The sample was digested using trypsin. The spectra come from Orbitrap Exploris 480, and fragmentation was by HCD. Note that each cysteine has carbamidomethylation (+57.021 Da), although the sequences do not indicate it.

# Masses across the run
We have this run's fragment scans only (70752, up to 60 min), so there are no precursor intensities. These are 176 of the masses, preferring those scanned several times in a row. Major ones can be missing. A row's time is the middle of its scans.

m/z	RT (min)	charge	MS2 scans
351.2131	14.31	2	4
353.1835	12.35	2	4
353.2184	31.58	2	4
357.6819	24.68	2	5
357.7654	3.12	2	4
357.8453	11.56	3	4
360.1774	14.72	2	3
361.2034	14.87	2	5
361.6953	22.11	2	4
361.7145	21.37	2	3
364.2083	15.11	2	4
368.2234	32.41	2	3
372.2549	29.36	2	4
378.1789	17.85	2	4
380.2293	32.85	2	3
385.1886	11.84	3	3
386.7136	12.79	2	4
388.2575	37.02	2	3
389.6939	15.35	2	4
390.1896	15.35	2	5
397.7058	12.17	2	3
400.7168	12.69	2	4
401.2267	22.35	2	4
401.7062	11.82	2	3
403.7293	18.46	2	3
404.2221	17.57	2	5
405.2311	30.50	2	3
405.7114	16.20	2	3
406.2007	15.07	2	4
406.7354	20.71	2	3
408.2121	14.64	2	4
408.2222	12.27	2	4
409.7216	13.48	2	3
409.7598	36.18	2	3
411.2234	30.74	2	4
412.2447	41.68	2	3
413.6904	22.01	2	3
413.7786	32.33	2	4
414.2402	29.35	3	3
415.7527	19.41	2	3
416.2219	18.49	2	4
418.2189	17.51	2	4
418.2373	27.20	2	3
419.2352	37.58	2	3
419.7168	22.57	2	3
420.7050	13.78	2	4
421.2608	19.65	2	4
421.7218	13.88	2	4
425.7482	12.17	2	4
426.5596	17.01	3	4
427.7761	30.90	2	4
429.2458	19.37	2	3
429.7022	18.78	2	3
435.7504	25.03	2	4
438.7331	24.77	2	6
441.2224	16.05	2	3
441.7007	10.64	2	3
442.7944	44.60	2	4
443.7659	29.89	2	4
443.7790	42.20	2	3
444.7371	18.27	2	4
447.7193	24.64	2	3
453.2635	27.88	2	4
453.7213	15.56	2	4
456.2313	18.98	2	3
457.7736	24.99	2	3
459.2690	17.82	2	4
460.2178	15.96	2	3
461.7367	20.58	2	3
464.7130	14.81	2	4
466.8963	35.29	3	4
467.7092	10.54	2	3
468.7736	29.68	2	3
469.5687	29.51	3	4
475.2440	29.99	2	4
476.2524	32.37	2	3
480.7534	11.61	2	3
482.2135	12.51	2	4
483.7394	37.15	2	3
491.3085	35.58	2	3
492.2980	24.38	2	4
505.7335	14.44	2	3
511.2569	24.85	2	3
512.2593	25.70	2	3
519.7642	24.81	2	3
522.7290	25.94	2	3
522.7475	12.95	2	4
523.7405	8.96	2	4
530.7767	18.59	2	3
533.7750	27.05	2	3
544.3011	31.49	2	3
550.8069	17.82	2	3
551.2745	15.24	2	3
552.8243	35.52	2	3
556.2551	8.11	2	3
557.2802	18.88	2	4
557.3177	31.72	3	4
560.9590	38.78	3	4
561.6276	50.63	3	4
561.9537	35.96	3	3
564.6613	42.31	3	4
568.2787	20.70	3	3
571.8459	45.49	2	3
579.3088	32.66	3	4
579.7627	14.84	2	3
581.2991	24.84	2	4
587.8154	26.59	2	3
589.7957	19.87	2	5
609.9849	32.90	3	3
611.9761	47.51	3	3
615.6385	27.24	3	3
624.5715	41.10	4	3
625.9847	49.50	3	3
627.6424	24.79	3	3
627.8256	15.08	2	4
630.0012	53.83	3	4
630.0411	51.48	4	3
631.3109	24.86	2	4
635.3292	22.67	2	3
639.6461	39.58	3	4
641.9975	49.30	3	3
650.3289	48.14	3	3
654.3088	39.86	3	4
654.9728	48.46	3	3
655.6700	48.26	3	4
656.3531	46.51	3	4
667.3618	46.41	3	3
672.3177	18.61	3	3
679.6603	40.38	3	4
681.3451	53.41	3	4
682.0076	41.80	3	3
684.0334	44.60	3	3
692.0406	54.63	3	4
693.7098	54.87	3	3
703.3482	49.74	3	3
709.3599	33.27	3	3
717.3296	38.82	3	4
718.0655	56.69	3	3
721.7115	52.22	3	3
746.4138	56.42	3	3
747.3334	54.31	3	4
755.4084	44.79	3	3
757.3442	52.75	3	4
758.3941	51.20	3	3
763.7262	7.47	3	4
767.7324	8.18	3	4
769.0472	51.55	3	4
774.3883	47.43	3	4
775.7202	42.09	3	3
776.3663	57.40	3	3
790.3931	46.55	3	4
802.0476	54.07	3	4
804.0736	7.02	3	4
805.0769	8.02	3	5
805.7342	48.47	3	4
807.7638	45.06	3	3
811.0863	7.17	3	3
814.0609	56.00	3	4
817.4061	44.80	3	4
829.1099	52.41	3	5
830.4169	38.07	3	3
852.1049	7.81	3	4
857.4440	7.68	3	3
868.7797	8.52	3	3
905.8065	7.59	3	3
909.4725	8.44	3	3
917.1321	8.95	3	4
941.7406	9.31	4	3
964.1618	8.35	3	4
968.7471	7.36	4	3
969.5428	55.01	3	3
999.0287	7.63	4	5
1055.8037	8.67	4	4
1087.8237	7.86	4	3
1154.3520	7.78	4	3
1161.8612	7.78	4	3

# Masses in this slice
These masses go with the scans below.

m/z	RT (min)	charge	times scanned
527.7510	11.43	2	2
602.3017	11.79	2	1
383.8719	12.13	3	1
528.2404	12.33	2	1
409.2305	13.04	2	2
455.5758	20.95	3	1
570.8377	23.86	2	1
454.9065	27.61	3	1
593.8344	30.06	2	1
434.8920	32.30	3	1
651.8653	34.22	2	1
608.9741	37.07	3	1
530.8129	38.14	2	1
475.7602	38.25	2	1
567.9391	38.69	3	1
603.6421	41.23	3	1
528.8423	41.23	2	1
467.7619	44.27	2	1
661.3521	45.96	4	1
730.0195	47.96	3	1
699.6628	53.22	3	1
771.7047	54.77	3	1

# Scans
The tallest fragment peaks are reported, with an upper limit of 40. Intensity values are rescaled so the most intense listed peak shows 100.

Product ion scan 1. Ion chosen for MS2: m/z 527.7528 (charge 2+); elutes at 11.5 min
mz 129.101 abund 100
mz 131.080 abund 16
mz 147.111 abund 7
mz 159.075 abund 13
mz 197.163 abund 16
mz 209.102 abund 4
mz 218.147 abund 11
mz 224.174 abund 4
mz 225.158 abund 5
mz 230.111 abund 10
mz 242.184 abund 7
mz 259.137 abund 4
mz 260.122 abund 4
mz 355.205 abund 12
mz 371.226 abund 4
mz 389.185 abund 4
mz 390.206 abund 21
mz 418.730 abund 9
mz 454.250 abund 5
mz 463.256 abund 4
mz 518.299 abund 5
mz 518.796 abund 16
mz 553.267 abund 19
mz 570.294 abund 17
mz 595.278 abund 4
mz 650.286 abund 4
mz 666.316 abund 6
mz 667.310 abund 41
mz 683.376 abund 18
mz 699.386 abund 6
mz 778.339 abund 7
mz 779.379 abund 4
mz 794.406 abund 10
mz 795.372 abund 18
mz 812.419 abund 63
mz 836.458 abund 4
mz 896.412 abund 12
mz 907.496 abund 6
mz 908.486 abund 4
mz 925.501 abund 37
ID: SATQNYGTGR
Confidence: probable
Other possibilities: n/a
Explained peaks: 667.310 = y6, 390.206 = y4, 553.267 = y5, 795.372 = y7, 131.080 = a2, 159.075 = b2, 896.412 = y8, 778.339 = y7-NH3, 650.286 = y6-NH3, 389.185 = y7-H2O^2, 260.122 = b3

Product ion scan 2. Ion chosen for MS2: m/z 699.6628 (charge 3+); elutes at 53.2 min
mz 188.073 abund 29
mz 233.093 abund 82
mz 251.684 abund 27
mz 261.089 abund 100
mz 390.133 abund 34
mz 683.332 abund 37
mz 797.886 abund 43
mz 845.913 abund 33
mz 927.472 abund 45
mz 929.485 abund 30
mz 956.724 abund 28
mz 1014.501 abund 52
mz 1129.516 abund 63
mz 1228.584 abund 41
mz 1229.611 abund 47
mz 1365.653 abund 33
ID: MEELSAAHVDSPFDFVFR
Confidence: probable
Other possibilities: n/a
Explained peaks: 261.089 = b2, 233.093 = a2, 1129.516 = y9, 1014.501 = y8, 927.472 = y7, 797.886 = y14^2, 1228.584 = y10, 683.332 = y11^2, 390.133 = b3, 1365.653 = y11, 845.913 = y15-NH3^2

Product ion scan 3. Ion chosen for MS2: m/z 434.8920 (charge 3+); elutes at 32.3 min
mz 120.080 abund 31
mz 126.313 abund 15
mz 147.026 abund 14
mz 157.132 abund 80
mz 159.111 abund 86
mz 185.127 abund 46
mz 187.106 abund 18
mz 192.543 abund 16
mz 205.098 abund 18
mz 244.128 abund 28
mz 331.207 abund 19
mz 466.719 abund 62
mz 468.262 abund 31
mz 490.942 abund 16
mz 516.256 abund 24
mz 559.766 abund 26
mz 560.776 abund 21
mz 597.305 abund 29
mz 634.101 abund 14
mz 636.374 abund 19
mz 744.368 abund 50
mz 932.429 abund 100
ID: IASVGMFEHVGR
Confidence: confident
Other possibilities: n/a
Explained peaks: 932.429 = y8, 159.111 = internal SV-CO, 157.132 = a2, 466.719 = y8^2, 744.368 = y6, 185.127 = b2, 468.262 = y4, 120.080 = imm F, 597.305 = y5, 244.128 = internal SVG, 559.766 = y10^2, 516.256 = y9^2, 331.207 = y3, 187.106 = internal SV

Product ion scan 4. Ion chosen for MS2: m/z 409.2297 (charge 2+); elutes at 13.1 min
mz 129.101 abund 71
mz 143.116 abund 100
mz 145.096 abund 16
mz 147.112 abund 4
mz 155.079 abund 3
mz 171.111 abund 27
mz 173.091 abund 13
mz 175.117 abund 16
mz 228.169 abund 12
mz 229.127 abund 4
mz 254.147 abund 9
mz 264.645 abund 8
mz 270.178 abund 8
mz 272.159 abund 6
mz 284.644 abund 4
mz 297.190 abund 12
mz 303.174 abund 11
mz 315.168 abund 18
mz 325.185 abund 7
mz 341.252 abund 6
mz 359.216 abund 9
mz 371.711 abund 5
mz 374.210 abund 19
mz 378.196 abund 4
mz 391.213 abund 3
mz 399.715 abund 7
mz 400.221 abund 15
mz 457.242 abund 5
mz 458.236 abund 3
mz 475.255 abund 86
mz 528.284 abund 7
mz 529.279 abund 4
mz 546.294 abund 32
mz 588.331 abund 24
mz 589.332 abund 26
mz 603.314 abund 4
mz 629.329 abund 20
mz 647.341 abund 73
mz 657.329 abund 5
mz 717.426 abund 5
ID: GITATAGAR
Confidence: confident
Other possibilities: n/a
Explained peaks: 143.116 = a2, 475.255 = y5, 647.341 = y7, 546.294 = y6, 171.111 = b2, 629.329 = y7-H2O, 374.210 = y4, 315.168 = y7-H2O^2, 145.096 = internal TA-CO, 175.117 = y1, 400.221 = precursor-H2O^2, 173.091 = internal TA, 303.174 = y3, 254.147 = b3-H2O, 264.645 = y6-H2O^2, 325.185 = b4-H2O, 528.284 = y6-H2O, 272.159 = b3, 457.242 = y5-H2O, 371.711 = y8-H2O^2, 229.127 = y2-NH3, 155.079 = internal TA-H2O

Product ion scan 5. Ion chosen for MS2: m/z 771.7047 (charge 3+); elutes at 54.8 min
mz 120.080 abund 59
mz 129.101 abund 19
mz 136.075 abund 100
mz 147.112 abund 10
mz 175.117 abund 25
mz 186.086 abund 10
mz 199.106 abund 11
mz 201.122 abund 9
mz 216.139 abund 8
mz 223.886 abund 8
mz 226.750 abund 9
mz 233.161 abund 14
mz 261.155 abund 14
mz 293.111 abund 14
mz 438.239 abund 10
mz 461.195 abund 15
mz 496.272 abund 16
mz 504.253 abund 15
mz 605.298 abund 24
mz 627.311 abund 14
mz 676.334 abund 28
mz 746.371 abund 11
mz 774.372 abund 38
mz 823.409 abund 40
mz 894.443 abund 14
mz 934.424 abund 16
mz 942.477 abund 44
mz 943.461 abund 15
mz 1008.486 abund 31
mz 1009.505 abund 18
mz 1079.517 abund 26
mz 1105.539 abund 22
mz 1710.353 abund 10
ID: MPEVGIFPAYEANAFATGWNK
Confidence: confident
Other possibilities: n/a
Explained peaks: 136.075 = imm Y, 120.080 = imm F, 942.477 = b9, 823.409 = y7, 774.372 = b7, 1008.486 = y9, 676.334 = y6, 1079.517 = y10, 605.298 = y5, 1105.539 = b10, 129.101 = y1-H2O, 496.272 = internal PEVGI, 504.253 = y4, 627.311 = b6, 261.155 = y2, 293.111 = internal YE, 894.443 = y8, 186.086 = internal AN, 147.112 = y1

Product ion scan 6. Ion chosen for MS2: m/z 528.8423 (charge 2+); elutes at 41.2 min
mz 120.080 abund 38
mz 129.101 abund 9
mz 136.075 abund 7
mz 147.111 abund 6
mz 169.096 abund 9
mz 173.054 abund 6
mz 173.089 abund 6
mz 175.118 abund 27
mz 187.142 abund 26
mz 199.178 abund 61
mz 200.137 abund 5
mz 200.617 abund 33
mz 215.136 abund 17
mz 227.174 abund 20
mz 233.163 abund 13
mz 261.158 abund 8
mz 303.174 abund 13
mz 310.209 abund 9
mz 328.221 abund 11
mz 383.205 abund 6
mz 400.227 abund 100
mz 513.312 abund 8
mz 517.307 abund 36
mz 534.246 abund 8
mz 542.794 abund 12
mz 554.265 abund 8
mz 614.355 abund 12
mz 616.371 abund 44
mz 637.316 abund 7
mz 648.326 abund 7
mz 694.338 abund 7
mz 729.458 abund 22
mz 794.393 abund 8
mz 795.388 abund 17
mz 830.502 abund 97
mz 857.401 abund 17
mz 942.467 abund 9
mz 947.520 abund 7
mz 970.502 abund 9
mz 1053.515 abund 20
ID: LITLVSAAIR
Confidence: confident
Other possibilities: n/a
Explained peaks: 830.502 = y8, 199.178 = a2, 616.371 = y6, 517.307 = y5, 175.118 = y1, 187.142 = internal IT-CO, 729.458 = y7, 227.174 = b2, 215.136 = internal IT, 328.221 = b3, 310.209 = b3-H2O
Apparently also in the isolation window: DGLTIHGYLTLPAGR/3 at m/z 528.62, with 173.054 = b2, 303.174 = y3, 400.227 = y4, 513.312 = y5, 614.355 = y6, 947.520 = y9

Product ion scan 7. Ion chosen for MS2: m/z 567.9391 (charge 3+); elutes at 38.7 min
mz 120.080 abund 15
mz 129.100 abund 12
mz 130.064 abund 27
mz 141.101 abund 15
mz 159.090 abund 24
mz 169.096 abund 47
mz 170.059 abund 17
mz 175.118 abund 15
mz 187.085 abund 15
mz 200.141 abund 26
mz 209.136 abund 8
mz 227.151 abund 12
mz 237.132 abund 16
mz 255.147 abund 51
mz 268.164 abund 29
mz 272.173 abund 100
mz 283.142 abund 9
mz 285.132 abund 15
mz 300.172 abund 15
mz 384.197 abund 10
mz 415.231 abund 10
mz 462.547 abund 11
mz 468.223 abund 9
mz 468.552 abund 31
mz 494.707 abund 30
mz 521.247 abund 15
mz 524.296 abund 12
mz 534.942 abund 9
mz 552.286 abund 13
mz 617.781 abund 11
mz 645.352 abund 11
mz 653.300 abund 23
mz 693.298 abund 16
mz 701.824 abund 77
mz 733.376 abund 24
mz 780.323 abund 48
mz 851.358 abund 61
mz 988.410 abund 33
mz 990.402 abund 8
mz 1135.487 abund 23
ID: WLPAVFHASGDCSVR
Confidence: probable
Other possibilities: n/a
Explained peaks: 272.173 = a2, 701.824 = y13^2, 851.358 = y8, 780.323 = y7, 169.096 = internal PA, 988.410 = y9, 494.707 = y9^2, 268.164 = internal PAV, 159.090 = imm W, 653.300 = y12^2, 1135.487 = y10, 693.298 = y6, 521.247 = y4, 175.118 = y1, 120.080 = imm F, 300.172 = b2, 285.132 = internal FH, 141.101 = internal PA-CO, 552.286 = internal PAVFH, 617.781 = y11^2, 415.231 = internal PAVF, 384.197 = internal VFH, 468.223 = y13^3

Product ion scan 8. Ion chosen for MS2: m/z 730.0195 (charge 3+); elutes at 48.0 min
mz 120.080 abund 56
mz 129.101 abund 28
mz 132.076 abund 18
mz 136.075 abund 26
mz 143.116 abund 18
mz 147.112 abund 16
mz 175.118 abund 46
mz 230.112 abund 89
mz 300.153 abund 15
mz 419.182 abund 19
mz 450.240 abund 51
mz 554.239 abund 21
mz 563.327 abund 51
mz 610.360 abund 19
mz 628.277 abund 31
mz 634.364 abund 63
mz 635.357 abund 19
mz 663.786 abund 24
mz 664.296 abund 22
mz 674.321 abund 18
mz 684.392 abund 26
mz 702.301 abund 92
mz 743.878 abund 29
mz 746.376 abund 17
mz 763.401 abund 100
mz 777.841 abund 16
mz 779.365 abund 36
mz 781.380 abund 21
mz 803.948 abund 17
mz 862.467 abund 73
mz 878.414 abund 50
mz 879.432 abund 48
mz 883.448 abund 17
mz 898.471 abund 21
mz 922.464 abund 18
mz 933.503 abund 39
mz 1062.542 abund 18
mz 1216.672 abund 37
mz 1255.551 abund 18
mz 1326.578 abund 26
ID: MMRPGEPPTEEAVEALFQR
Confidence: confident
Other possibilities: n/a
Explained peaks: 763.401 = y6, 702.301 = b6, 862.467 = y7, 634.364 = y5, 120.080 = imm F, 450.240 = y3, 563.327 = y4, 878.414 = b8-H2O, 175.118 = y1, 933.503 = y8, 628.277 = b11^2, 743.878 = y13^2, 1326.578 = b12, 663.786 = b12^2, 554.239 = internal PPTEE, 419.182 = b3, 1062.542 = y9, 1255.551 = b11, 746.376 = y6-NH3, 777.841 = b14^2, 300.153 = internal EAV

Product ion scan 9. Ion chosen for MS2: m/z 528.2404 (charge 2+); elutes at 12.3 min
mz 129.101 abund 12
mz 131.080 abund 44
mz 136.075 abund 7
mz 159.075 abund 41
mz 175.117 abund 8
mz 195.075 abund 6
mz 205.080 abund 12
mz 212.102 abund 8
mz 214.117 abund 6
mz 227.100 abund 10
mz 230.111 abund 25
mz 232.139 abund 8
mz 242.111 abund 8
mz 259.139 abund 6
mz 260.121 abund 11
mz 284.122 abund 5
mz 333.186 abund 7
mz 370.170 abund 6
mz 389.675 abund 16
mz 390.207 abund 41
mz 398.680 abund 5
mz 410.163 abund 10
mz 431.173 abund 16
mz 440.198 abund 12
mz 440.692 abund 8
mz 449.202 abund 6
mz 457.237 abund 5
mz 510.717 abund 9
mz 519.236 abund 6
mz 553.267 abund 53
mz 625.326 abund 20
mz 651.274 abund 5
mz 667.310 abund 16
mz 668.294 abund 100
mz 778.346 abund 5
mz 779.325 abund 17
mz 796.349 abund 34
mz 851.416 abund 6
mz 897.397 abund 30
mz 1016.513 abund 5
Compared with scan 1, the neutral mass is about 0.98 Da heavier. The peaks in common include that scan's b2, b3, y4 and y5. Moved by the same mass: that scan's y6 to 668.294, y7 to 796.349, y8 to 897.397.
ID: SATQN(+0.98)YGTGR
Confidence: confident
Other possibilities: n/a
Explained peaks: 668.294 = y6, 553.267 = y5, 131.080 = a2, 159.075 = b2, 390.207 = y4, 796.349 = y7, 897.397 = y8, 230.111 = internal TQ, 779.325 = y7-NH3, 389.675 = y7-H2O^2, 440.198 = y8-H2O^2, 260.121 = b3, 232.139 = y2, 175.117 = y1, 440.692 = y8-NH3^2, 242.111 = b3-H2O, 212.102 = internal TQ-H2O, 333.186 = y3, 136.075 = imm Y, 519.236 = precursor-H2O^2, 370.170 = b4-H2O, 449.202 = y8^2, 778.346 = y7-H2O, 398.680 = y7^2, 651.274 = y6-NH3

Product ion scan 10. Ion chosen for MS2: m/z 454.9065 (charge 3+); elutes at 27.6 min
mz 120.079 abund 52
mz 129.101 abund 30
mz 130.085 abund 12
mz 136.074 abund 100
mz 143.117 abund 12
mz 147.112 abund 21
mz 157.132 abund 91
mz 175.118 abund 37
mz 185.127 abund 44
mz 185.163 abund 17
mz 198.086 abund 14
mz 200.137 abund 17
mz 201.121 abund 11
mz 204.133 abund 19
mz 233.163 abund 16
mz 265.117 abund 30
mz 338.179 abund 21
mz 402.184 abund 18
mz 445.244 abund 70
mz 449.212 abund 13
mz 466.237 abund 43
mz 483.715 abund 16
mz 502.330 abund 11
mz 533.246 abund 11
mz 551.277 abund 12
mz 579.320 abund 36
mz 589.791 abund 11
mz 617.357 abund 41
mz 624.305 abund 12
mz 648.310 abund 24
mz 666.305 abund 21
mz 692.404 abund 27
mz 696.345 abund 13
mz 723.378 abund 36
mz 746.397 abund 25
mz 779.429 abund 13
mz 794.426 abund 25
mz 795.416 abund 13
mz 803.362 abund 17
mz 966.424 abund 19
ID: IALVYHDSPYGK
Confidence: confident
Other possibilities: n/a
Explained peaks: 136.074 = imm Y, 157.132 = a2, 185.127 = b2, 129.101 = y1-H2O, 147.112 = y1, 666.305 = y6, 966.424 = y8, 204.133 = y2, 402.184 = y7^2, 803.362 = y7, 483.715 = y8^2, 130.085 = y1-NH3, 551.277 = y5, 533.246 = y9^2, 589.791 = y10^2

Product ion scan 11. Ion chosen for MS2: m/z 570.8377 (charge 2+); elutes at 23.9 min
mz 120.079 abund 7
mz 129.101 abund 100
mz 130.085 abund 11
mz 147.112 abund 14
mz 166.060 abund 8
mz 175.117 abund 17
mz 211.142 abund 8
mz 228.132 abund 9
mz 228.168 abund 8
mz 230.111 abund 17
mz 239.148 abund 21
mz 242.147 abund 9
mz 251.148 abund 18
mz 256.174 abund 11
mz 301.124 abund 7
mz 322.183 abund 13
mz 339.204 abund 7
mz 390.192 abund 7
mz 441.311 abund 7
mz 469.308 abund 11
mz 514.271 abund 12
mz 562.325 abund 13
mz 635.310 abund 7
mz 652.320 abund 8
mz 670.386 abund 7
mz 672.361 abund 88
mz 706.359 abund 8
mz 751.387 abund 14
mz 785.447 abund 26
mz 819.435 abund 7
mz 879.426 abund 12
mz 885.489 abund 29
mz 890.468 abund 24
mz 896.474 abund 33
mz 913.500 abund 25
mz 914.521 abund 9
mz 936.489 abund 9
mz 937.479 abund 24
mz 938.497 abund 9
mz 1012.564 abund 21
ID: KVQLPGNLGSK
Confidence: confident
Other possibilities: n/a
Explained peaks: 129.101 = y1-H2O, 672.361 = y7, 896.474 = y9-NH3, 785.447 = y8, 913.500 = y9, 1012.564 = y10, 147.112 = y1, 562.325 = precursor-NH3^2, 469.308 = b4, 130.085 = y1-NH3, 211.142 = b2-NH3, 228.168 = b2, 339.204 = b3-NH3, 441.311 = a4

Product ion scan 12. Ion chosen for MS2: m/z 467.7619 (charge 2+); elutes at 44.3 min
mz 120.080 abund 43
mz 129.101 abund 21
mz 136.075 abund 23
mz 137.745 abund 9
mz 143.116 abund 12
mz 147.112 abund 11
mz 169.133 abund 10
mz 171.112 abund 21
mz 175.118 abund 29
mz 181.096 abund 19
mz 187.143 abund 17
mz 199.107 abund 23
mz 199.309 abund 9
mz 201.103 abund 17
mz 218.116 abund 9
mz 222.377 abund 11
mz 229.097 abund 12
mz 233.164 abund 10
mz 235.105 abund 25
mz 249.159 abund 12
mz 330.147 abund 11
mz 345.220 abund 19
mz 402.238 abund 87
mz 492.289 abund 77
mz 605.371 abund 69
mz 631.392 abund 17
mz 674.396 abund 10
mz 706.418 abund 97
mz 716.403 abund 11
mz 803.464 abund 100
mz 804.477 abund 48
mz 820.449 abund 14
ID: MPTLFGLR
Confidence: confident
Other possibilities: n/a
Explained peaks: 803.464 = y7, 706.418 = y6, 402.238 = y7^2, 492.289 = y4, 605.371 = y5, 120.080 = imm F, 175.118 = y1, 199.107 = internal PT, 171.112 = internal GL, 345.220 = y3, 181.096 = internal PT-H2O, 201.103 = a2, 143.116 = internal GL-CO, 229.097 = b2, 330.147 = b3

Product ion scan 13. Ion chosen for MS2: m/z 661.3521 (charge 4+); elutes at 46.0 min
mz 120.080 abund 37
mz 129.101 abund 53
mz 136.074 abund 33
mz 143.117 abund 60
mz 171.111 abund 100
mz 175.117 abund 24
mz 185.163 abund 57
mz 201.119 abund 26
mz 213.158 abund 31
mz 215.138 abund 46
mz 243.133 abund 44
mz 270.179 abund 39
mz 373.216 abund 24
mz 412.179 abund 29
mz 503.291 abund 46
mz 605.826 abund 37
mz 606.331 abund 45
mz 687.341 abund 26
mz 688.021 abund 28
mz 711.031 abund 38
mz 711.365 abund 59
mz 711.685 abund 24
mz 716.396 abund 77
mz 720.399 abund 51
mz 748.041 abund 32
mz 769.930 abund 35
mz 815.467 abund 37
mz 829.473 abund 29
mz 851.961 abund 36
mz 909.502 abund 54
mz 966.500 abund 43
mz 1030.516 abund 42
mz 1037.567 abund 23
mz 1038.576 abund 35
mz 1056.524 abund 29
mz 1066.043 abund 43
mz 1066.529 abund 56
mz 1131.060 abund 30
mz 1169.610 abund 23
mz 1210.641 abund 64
ID: VAVLEAGADDYVTKPFHLEEVIAR
Confidence: confident
Other possibilities: n/a
Explained peaks: 171.111 = b2, 716.396 = y6, 1210.641 = y10, 143.117 = a2, 711.365 = y19^3 13C, 185.163 = internal VL-CO, 720.399 = y12^2, 215.138 = internal LE-CO, 606.331 = y15^3, 243.133 = internal LE, 1066.043 = y19^2, 966.500 = y16^2, 1030.516 = y18^2, 270.179 = b3, 711.031 = y19^3, 605.826 = y10^2, 120.080 = imm F, 769.930 = y13^2, 136.074 = imm Y, 213.158 = internal VL, 829.473 = y7, 687.341 = y18^3, 175.117 = y1

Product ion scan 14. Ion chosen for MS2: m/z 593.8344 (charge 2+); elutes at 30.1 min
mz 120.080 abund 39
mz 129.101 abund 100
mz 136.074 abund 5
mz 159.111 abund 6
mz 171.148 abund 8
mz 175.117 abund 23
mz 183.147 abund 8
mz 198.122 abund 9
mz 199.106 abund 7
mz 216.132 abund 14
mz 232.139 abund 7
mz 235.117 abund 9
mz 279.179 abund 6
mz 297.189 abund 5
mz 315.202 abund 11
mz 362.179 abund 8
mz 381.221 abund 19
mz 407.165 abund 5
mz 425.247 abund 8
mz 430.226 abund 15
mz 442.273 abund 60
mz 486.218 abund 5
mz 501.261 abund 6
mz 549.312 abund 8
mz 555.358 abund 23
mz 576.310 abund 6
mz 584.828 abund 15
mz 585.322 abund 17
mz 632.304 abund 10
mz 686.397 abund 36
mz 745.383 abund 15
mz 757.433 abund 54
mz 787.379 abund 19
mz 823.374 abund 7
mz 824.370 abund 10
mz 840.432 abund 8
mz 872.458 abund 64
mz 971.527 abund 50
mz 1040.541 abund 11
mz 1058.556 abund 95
ID: KSVDAMIPIGR
Confidence: confident
Other possibilities: n/a
Explained peaks: 1058.556 = y10, 872.458 = y8, 442.273 = y4, 757.433 = y7, 971.527 = y9, 686.397 = y6, 175.117 = y1, 555.358 = y5, 585.322 = precursor-NH3^2, 430.226 = b4, 584.828 = precursor-H2O^2, 745.383 = b7, 216.132 = b2, 1040.541 = y10-H2O, 315.202 = b3, 632.304 = b6, 198.122 = b2-H2O, 425.247 = y4-NH3, 232.139 = y2, 199.106 = b2-NH3, 501.261 = b5, 297.189 = b3-H2O

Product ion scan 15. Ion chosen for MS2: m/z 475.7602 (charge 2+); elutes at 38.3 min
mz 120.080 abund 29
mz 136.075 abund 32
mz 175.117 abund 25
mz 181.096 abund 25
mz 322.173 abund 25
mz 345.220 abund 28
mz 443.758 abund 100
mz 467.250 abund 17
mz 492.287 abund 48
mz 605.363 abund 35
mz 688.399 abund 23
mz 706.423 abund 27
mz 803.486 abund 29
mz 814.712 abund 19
Relative to scan 12, the neutral mass is about 16.00 Da heavier. The peaks in common include that scan's y1, y3, y4 and y6.
ID: M(+15.99)PTLFGLR
Confidence: confident
Other possibilities: n/a
Explained peaks: 443.758 = precursor-CH4SO^2, 492.287 = y4, 120.080 = imm F, 345.220 = y3, 706.423 = y6, 181.096 = b2-CH4SO, 175.117 = y1

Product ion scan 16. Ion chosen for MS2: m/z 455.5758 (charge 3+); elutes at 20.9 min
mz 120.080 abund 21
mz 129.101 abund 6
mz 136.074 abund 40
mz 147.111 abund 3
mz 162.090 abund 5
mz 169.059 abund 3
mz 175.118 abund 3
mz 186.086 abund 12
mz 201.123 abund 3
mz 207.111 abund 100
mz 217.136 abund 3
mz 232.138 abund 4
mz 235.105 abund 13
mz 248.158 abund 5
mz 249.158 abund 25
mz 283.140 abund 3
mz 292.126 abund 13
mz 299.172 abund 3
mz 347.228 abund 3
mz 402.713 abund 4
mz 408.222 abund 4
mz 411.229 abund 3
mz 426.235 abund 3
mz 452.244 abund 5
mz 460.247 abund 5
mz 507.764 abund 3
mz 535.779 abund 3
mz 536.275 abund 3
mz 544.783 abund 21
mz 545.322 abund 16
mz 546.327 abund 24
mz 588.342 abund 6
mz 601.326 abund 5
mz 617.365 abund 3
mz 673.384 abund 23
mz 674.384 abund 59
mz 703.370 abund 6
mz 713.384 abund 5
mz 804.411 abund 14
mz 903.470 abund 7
ID: YIGQVTDKVEGR
Confidence: confident
Other possibilities: n/a
Explained peaks: 136.074 = imm Y, 249.158 = a2, 544.783 = y10^2, 804.411 = y7, 903.470 = y8, 588.342 = y5, 703.370 = y6, 460.247 = y4, 601.326 = y11^2, 452.244 = y8^2, 402.713 = y7^2, 232.138 = y2, 299.172 = internal IGQ, 507.764 = y9-NH3^2, 175.118 = y1, 536.275 = y10-NH3^2, 535.779 = y10-H2O^2

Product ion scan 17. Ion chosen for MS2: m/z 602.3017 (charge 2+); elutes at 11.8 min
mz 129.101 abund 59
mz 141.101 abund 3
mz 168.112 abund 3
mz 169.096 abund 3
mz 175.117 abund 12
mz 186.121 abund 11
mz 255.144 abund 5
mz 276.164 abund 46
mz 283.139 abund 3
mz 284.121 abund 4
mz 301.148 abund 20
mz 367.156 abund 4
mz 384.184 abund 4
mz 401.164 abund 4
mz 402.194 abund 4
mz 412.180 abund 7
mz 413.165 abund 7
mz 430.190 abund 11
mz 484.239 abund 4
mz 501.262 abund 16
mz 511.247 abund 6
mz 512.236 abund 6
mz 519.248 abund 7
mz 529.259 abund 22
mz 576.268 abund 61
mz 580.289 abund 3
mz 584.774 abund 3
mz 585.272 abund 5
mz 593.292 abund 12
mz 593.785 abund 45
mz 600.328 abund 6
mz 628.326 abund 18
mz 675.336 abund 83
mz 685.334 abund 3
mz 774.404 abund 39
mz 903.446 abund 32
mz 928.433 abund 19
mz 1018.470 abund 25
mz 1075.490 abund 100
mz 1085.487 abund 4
ID: KGDEVVGNETR
Confidence: confident
Other possibilities: n/a
Explained peaks: 1075.490 = y10, 675.336 = y6, 576.268 = y5, 276.164 = y2, 593.785 = precursor-NH3^2, 774.404 = y7, 903.446 = y8, 1018.470 = y9, 529.259 = b5, 301.148 = b3, 928.433 = b9, 628.326 = b6, 501.262 = a5, 175.117 = y1, 593.292 = precursor-H2O^2, 186.121 = b2, 430.190 = b4, 412.180 = b4-H2O, 519.248 = y4, 413.165 = b4-NH3, 600.328 = a6, 512.236 = b5-NH3, 511.247 = b5-H2O, 284.121 = b3-NH3, 402.194 = a4, 401.164 = internal GDEV, 168.112 = b2-H2O, 283.139 = b3-H2O, 169.096 = b2-NH3

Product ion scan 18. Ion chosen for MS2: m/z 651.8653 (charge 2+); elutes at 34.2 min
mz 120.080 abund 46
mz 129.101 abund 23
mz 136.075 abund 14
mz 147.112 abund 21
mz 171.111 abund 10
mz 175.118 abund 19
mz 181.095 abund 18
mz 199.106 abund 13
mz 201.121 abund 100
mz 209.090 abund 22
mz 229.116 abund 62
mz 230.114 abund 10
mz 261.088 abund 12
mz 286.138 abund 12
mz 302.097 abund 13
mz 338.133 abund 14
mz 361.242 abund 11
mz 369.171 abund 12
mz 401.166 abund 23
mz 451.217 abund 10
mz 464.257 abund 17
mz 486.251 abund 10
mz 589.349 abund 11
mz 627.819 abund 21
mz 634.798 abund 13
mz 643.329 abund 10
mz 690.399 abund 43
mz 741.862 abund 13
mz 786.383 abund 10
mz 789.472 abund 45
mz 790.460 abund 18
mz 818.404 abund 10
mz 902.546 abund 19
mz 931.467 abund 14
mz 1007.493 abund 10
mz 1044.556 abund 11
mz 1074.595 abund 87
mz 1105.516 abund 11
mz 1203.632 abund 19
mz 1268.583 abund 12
ID: VEGDIVTVQ(+0.98)TLK
Confidence: confident
Other possibilities: n/a
Explained peaks: 201.121 = a2, 1074.595 = y10, 229.116 = b2, 789.472 = y7, 690.399 = y6, 129.101 = y1-H2O, 401.166 = b4, 147.112 = y1, 902.546 = y8, 1203.632 = y11, 302.097 = internal EGD, 286.138 = b3, 361.242 = y3, 589.349 = y5

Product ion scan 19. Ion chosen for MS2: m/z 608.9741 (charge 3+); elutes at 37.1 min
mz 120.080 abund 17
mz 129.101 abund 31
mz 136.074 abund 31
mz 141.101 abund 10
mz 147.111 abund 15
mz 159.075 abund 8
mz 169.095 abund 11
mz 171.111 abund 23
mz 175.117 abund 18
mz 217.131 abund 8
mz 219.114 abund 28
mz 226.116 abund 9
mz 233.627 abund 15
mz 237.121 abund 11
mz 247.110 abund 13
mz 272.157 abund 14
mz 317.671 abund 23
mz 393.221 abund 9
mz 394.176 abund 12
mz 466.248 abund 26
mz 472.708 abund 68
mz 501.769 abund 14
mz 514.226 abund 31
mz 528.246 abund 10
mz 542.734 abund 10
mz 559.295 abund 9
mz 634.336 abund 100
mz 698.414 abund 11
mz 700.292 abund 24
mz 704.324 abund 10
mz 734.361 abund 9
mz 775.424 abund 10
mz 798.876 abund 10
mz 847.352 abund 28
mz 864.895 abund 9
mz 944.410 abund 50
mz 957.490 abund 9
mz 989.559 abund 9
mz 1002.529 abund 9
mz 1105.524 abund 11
ID: M(+15.99)VFVNLGEDGLPAPHGR
Confidence: probable
Other possibilities: n/a
Explained peaks: 634.336 = y6, 219.114 = a2, 466.248 = y4, 317.671 = y6^2, 175.117 = y1, 120.080 = imm F, 233.627 = y4^2, 247.110 = b2, 394.176 = b3, 1105.524 = y11

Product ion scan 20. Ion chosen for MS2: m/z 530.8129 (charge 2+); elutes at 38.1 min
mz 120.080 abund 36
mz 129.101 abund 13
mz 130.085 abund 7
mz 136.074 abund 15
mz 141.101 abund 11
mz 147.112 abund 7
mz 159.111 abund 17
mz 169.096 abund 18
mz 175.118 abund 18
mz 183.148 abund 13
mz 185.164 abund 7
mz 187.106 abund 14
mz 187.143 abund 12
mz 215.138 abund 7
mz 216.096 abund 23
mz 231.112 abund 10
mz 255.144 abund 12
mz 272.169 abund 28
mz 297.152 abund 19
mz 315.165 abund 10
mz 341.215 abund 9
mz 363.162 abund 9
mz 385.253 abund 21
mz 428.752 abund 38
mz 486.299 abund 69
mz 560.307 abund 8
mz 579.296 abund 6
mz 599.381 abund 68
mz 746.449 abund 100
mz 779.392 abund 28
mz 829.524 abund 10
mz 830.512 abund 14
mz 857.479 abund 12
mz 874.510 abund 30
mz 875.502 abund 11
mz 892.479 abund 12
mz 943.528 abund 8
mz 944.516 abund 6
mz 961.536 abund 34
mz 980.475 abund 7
ID: VSQFLTLPR
Confidence: confident
Other possibilities: n/a
Explained peaks: 746.449 = y6, 486.299 = y4, 599.381 = y5, 428.752 = y7-H2O^2, 120.080 = imm F, 961.536 = y8, 874.510 = y7, 272.169 = y2, 216.096 = internal SQ, 385.253 = y3, 297.152 = b3-H2O, 169.096 = b2-H2O, 175.118 = y1, 159.111 = a2, 187.106 = b2, 857.479 = y7-NH3, 255.144 = y2-NH3, 187.143 = internal LT-CO, 315.165 = b3, 363.162 = internal SQF, 943.528 = y8-H2O, 215.138 = internal LT, 944.516 = y8-NH3

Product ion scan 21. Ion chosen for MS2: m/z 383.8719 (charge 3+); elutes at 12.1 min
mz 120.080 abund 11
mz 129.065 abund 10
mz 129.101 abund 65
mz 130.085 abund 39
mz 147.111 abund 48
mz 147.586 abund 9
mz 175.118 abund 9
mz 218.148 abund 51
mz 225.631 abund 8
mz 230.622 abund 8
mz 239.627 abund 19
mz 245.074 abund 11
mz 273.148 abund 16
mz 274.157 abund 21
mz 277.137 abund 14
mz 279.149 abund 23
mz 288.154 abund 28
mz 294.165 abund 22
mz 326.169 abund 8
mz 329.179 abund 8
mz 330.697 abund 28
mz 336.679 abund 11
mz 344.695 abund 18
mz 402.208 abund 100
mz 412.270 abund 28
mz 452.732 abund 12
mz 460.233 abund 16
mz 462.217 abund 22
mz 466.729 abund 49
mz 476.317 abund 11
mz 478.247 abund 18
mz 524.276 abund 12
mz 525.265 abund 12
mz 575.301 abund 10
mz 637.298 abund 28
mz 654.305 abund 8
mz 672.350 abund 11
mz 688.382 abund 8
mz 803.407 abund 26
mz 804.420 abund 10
ID: HRPSPIDEAK
Confidence: confident
Other possibilities: n/a
Explained peaks: 402.208 = b7^2, 129.101 = y1-H2O, 218.148 = y2, 466.729 = b8^2, 147.111 = y1, 130.085 = y1-NH3, 288.154 = b5^2, 803.407 = b7, 279.149 = b5-H2O^2, 462.217 = y4, 294.165 = b2, 239.627 = b4^2, 344.695 = b6^2, 478.247 = b4, 460.233 = b4-H2O, 277.137 = b2-NH3, 245.074 = internal DE, 672.350 = y6, 336.679 = y6^2, 575.301 = b5, 147.586 = b2^2, 688.382 = b6, 230.622 = b4-H2O^2, 329.179 = y3-H2O, 326.169 = internal PID

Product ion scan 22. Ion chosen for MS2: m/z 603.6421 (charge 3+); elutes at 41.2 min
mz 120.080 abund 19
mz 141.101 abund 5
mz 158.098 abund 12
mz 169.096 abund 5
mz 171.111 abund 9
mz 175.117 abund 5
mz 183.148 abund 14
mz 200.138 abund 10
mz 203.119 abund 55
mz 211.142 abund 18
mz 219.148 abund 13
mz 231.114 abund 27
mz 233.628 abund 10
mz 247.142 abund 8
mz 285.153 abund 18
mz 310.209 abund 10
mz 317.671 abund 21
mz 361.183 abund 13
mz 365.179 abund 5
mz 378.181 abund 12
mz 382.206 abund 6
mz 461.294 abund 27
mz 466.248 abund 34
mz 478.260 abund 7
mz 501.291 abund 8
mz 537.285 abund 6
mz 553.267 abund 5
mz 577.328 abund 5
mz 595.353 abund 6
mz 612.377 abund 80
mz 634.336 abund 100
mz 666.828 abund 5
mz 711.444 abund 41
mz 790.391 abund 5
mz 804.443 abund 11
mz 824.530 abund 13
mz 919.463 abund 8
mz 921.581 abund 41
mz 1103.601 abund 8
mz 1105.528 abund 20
Against scan 19, the neutral mass is about 16.00 Da lighter. Recurring here: that scan's y1, y4, y4^2, y6, y6^2 and y11. Shifted by that mass: that scan's b2 to 231.114, b3 to 378.181.
ID: MVFVNLGEDGLPAPHGR
Confidence: confident
Other possibilities: n/a
Explained peaks: 634.336 = y6, 203.119 = a2, 466.248 = y4, 231.114 = b2, 317.671 = y6^2, 1105.528 = y11, 120.080 = imm F, 285.153 = internal NLG, 211.142 = internal LP, 183.148 = internal LP-CO, 361.183 = internal FVN, 219.148 = internal VF-CO, 378.181 = b3, 804.443 = y8, 233.628 = y4^2, 171.111 = internal LG, 919.463 = y9, 247.142 = internal VF, 537.285 = y5, 141.101 = internal PA-CO, 175.117 = y1, 666.828 = y13^2, 169.096 = internal PA, 553.267 = y11^2

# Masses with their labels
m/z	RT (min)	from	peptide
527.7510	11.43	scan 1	SATQNYGTGR
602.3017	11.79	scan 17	KGDEVVGNETR
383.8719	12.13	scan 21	HRPSPIDEAK
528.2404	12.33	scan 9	SATQN(+0.98)YGTGR
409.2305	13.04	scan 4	GITATAGAR
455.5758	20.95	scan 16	YIGQVTDKVEGR
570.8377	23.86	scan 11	KVQLPGNLGSK
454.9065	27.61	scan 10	IALVYHDSPYGK
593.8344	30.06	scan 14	KSVDAMIPIGR
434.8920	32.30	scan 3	IASVGMFEHVGR
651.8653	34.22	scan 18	VEGDIVTVQ(+0.98)TLK
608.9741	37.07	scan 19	M(+15.99)VFVNLGEDGLPAPHGR
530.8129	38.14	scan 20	VSQFLTLPR
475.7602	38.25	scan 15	M(+15.99)PTLFGLR
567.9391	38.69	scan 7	WLPAVFHASGDCSVR
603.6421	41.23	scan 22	MVFVNLGEDGLPAPHGR
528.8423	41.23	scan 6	LITLVSAAIR
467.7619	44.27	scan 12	MPTLFGLR
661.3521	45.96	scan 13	VAVLEAGADDYVTKPFHLEEVIAR
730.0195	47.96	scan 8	MMRPGEPPTEEAVEALFQR
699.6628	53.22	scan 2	MEELSAAHVDSPFDFVFR
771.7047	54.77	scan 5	MPEVGIFPAYEANAFATGWNK